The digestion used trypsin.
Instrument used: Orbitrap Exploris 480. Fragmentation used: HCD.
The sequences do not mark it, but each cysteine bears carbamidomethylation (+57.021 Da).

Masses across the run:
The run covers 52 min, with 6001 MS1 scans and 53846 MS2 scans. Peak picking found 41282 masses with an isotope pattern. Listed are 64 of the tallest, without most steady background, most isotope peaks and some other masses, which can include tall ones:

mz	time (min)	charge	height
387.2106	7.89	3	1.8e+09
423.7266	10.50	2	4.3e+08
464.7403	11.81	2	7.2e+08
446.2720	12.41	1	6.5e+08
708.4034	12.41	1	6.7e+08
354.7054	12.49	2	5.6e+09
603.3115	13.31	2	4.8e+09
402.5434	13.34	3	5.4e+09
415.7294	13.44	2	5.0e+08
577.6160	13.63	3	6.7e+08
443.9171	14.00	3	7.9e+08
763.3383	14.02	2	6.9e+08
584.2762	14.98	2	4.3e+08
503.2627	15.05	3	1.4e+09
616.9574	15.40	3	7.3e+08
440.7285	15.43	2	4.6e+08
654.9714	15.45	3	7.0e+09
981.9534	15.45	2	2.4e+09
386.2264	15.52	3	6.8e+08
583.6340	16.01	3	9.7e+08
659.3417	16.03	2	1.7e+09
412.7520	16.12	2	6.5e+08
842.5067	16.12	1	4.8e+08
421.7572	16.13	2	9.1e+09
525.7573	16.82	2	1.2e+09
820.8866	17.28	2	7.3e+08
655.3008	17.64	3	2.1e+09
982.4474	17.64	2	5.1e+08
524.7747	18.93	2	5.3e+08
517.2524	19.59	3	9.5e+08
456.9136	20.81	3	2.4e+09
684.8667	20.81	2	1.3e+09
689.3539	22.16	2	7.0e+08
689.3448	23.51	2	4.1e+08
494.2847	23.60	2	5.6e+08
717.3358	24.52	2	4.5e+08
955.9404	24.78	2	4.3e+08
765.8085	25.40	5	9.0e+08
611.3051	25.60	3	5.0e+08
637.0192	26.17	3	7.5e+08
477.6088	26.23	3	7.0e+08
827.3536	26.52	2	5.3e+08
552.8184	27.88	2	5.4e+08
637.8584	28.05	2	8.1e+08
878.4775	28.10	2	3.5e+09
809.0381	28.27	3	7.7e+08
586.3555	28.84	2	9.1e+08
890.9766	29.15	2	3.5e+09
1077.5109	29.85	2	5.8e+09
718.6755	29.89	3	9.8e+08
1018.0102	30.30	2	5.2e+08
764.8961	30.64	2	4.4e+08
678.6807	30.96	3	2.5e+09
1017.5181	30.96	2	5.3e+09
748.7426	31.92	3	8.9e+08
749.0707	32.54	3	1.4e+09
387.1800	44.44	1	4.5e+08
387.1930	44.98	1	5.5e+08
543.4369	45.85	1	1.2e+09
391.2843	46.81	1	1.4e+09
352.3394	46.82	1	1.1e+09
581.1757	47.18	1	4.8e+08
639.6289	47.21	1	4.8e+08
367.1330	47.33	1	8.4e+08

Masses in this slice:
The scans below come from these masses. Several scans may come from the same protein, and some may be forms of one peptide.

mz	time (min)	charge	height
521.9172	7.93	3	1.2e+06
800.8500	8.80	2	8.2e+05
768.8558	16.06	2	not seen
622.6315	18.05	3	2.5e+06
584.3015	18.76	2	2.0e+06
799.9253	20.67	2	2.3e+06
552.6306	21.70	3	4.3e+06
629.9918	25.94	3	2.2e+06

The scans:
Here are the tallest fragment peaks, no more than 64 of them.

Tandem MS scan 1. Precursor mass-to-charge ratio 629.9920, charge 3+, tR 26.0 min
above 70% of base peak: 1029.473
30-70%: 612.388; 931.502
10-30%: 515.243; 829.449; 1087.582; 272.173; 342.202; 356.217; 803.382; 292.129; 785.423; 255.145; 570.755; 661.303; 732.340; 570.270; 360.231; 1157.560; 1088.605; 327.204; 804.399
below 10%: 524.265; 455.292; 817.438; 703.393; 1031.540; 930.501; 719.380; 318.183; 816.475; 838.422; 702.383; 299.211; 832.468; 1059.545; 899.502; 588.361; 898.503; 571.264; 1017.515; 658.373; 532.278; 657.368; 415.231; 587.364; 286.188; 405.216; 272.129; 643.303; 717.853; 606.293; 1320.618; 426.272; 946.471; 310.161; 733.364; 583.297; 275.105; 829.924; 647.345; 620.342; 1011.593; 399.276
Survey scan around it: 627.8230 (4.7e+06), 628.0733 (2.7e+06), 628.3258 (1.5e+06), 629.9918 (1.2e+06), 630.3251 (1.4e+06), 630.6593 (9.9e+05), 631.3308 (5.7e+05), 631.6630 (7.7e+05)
Identified fragments: 1029.473 -> y9, 515.243 -> y9(2+), 342.202 -> b3, 356.217 -> LEL internal, 803.382 -> y7, 570.755 -> y10-17(2+), 661.303 -> y5, 732.340 -> y6, 570.270 -> y10-18(2+), 455.292 -> b4, 838.422 -> y14(2+), 405.216 -> LYQ internal, 643.303 -> y5-18, 1320.618 -> y11
Likeliest peptide: VLELLYQPEAAGEYHR - confident

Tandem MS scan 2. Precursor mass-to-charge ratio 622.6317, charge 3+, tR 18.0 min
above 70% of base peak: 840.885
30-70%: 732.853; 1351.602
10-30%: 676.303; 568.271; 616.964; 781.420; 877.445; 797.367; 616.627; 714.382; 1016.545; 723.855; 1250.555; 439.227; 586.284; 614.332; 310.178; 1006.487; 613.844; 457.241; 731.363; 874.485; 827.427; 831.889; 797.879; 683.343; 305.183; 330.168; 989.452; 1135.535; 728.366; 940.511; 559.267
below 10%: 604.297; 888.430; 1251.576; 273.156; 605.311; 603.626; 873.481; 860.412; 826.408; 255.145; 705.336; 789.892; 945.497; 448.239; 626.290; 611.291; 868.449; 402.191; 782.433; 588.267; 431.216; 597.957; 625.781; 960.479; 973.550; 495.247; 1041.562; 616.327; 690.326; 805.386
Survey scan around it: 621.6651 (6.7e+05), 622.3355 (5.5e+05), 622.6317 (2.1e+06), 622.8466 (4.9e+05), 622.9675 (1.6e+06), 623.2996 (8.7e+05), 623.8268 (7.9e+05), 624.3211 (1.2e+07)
Identified fragments: 840.885 -> y13(2+), 732.853 -> y11(2+), 1351.602 -> y10, 676.303 -> y10(2+), 568.271 -> y8(2+), 616.964 -> parent-17(3+), 877.445 -> y6, 797.367 -> y12(2+), 616.627 -> parent-18(3+), 714.382 -> y5, 723.855 -> y11-18(2+), 1250.555 -> y9, 439.227 -> y6(2+), 586.284 -> y4, 310.178 -> y2, 1006.487 -> y7, 457.241 -> y3, 731.363 -> b7, 831.889 -> y13-18(2+), 330.168 -> SEI internal, 989.452 -> b9, 1135.535 -> y8, 559.267 -> y8-18(2+), 273.156 -> b3, 603.626 -> y14(3+), 860.412 -> b8, 255.145 -> b3-18, 705.336 -> b12(2+), 402.191 -> b4, 431.216 -> SEIT internal, 625.781 -> y9(2+), 616.327 -> b6
Likeliest peptide: GKSEITDEEYKEFYK - confident
Likely also present: RDDEVIVLTGK, charge 2, m/z 622.85; its peaks: 305.183 -> y3, 827.427 -> b7, 940.511 -> b8, 973.550 -> y9, 1041.562 -> b9

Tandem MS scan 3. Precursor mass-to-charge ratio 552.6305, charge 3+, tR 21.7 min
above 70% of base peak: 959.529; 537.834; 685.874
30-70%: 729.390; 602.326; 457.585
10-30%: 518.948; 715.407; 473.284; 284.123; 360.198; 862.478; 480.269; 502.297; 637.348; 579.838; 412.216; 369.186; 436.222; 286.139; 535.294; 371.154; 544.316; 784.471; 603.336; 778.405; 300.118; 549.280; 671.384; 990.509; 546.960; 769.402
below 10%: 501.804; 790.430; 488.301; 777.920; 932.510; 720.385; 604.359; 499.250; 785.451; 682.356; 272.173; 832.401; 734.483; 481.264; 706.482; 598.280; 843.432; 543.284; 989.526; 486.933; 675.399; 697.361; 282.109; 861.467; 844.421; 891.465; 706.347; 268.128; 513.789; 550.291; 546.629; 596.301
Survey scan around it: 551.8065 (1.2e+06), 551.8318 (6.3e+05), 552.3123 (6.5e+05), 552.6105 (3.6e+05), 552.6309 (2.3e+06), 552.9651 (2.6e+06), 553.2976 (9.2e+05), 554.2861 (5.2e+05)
Identified fragments: 959.529 -> y8, 685.874 -> y12(2+), 729.390 -> y13(2+), 602.326 -> y5, 457.585 -> y12(3+), 518.948 -> y14(3+), 715.407 -> y6, 473.284 -> y4, 284.123 -> PDA internal, 360.198 -> y3, 862.478 -> y7, 480.269 -> y8(2+), 637.348 -> y11(2+), 579.838 -> y10(2+), 412.216 -> PDAK internal, 286.139 -> b3, 371.154 -> SPDA internal, 544.316 -> y9(2+), 300.118 -> SPD internal, 769.402 -> y14-17(2+), 777.920 -> y14(2+), 720.385 -> y13-18(2+), 282.109 -> SPD-18 internal, 268.128 -> b3-18, 546.629 -> parent-18(3+), 596.301 -> PSPDAK internal
Likeliest peptide: TPSPDAKPFIEIGQR - confident

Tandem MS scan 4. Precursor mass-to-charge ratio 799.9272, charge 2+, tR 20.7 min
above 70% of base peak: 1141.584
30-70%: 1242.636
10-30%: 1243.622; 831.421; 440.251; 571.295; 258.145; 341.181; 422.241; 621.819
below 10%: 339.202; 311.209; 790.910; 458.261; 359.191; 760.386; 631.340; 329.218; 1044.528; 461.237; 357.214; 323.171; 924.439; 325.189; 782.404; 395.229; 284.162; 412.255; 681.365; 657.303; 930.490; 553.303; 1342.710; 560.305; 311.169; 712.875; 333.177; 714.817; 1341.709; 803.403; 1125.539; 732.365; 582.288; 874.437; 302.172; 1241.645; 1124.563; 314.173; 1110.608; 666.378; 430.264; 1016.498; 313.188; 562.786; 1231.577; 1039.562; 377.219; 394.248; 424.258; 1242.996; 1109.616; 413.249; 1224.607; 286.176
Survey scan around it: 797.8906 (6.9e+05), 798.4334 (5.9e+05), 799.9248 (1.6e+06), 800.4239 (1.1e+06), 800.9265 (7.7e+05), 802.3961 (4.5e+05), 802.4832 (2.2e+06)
Identified fragments: 1141.584 -> y11, 1242.636 -> y12, 831.421 -> y8, 440.251 -> b5-18, 571.295 -> y11(2+), 258.145 -> b3, 621.819 -> y12(2+), 339.202 -> b4-18, 790.910 -> parent-18(2+), 458.261 -> b5, 359.191 -> GTVT internal, 760.386 -> y7, 631.340 -> y6, 329.218 -> a4, 1044.528 -> y10, 461.237 -> y4, 357.214 -> b4, 284.162 -> TVT-18 internal, 930.490 -> y9, 1342.710 -> y13 isotope, 560.305 -> y5, 712.875 -> y14-18(2+), 333.177 -> y3, 1341.709 -> y13, 582.288 -> PNVAEA internal, 302.172 -> TVT internal, 1124.563 -> y11-17, 430.264 -> a5, 562.786 -> y11-17(2+), 1224.607 -> y12-18
Likeliest peptide: VGTVTPNVAEAVQN[Deamidated]AK - fairly confident

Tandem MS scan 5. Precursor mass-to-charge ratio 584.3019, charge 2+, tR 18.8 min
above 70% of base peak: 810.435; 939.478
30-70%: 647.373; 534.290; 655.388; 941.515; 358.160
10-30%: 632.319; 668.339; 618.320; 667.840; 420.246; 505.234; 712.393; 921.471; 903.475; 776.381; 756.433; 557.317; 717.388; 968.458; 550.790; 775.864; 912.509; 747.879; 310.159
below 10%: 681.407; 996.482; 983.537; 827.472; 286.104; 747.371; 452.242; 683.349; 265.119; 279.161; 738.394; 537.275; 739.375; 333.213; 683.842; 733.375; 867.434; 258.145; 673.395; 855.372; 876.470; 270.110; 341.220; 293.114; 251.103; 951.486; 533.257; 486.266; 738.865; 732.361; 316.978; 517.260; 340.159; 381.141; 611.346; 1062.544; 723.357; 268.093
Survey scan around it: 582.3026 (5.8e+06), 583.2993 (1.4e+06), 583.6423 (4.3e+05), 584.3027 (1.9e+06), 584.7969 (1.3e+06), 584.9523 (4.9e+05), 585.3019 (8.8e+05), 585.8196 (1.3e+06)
Identified fragments: none
Likeliest peptide: unidentified

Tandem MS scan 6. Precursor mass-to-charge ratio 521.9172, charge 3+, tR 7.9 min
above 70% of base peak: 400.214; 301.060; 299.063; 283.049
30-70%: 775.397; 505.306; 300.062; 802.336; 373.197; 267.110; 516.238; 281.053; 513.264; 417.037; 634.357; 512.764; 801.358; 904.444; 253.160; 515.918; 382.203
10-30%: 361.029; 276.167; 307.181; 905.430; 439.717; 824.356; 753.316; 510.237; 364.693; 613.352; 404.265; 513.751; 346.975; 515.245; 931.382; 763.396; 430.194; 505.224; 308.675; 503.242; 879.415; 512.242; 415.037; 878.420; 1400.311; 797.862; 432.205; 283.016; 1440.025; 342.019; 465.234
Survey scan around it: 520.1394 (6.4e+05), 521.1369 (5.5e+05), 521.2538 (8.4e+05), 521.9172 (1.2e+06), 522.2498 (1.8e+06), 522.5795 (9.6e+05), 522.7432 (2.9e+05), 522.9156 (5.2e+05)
Identified fragments: 505.306 -> y4, 373.197 -> y6-18(2+), 516.238 -> parent-17(3+), 634.357 -> y5, 801.358 -> b8, 253.160 -> y4(2+), 515.918 -> parent-18(3+), 382.203 -> y6(2+), 276.167 -> y2, 439.717 -> y7(2+), 510.237 -> b5-18, 404.265 -> y3, 763.396 -> y6, 308.675 -> y5-18(2+), 878.420 -> y7
Likeliest peptide: GNRAEGTDEETKTR - fairly confident

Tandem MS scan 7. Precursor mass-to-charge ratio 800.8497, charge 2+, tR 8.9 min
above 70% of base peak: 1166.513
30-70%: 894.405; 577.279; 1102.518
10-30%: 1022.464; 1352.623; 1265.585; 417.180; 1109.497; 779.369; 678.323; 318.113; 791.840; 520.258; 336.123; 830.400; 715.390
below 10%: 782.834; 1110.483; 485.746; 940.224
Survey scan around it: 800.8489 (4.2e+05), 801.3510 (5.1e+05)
Identified fragments: 1166.513 -> y11, 894.405 -> y8, 577.279 -> y5, 1102.518 -> y11-64, 1022.464 -> y9, 1352.623 -> y13, 1265.585 -> y12, 417.180 -> b4-18, 1109.497 -> y10, 779.369 -> y7, 678.323 -> y6, 318.113 -> b3-18, 791.840 -> parent-18(2+), 520.258 -> y4, 336.123 -> b3, 830.400 -> y8-64
Likeliest peptide: M[Oxidation]TSVGSQDTTGPM[Oxidation]TR - confident

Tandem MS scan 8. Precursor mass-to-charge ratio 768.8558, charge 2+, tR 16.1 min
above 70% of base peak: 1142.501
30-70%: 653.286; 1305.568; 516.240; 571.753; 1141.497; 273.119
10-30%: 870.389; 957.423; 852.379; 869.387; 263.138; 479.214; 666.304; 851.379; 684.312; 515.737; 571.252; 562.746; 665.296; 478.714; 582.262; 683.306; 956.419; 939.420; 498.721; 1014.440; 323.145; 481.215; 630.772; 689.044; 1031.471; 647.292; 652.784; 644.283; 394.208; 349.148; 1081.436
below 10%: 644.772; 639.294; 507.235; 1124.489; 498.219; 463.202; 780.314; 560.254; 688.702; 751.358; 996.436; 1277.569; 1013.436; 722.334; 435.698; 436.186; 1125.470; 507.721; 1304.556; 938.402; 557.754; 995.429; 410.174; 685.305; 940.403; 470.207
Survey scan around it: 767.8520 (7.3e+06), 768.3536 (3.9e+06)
Identified fragments: 1081.436 -> y9, 639.294 -> y11-18(2+), 780.314 -> y6, 1277.569 -> y11-18
Likeliest peptide: LAGTLDSVSTCPCR - tentative

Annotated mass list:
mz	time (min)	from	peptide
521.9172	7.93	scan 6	GNRAEGTDEETKTR
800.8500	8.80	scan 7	M[Oxidation]TSVGSQDTTGPM[Oxidation]TR
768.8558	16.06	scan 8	LAGTLDSVSTCPCR (uncertain)
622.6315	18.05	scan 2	GKSEITDEEYKEFYK
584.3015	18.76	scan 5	unlabelled
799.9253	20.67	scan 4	VGTVTPNVAEAVQN[Deamidated]AK
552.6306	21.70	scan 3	TPSPDAKPFIEIGQR
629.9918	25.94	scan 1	VLELLYQPEAAGEYHR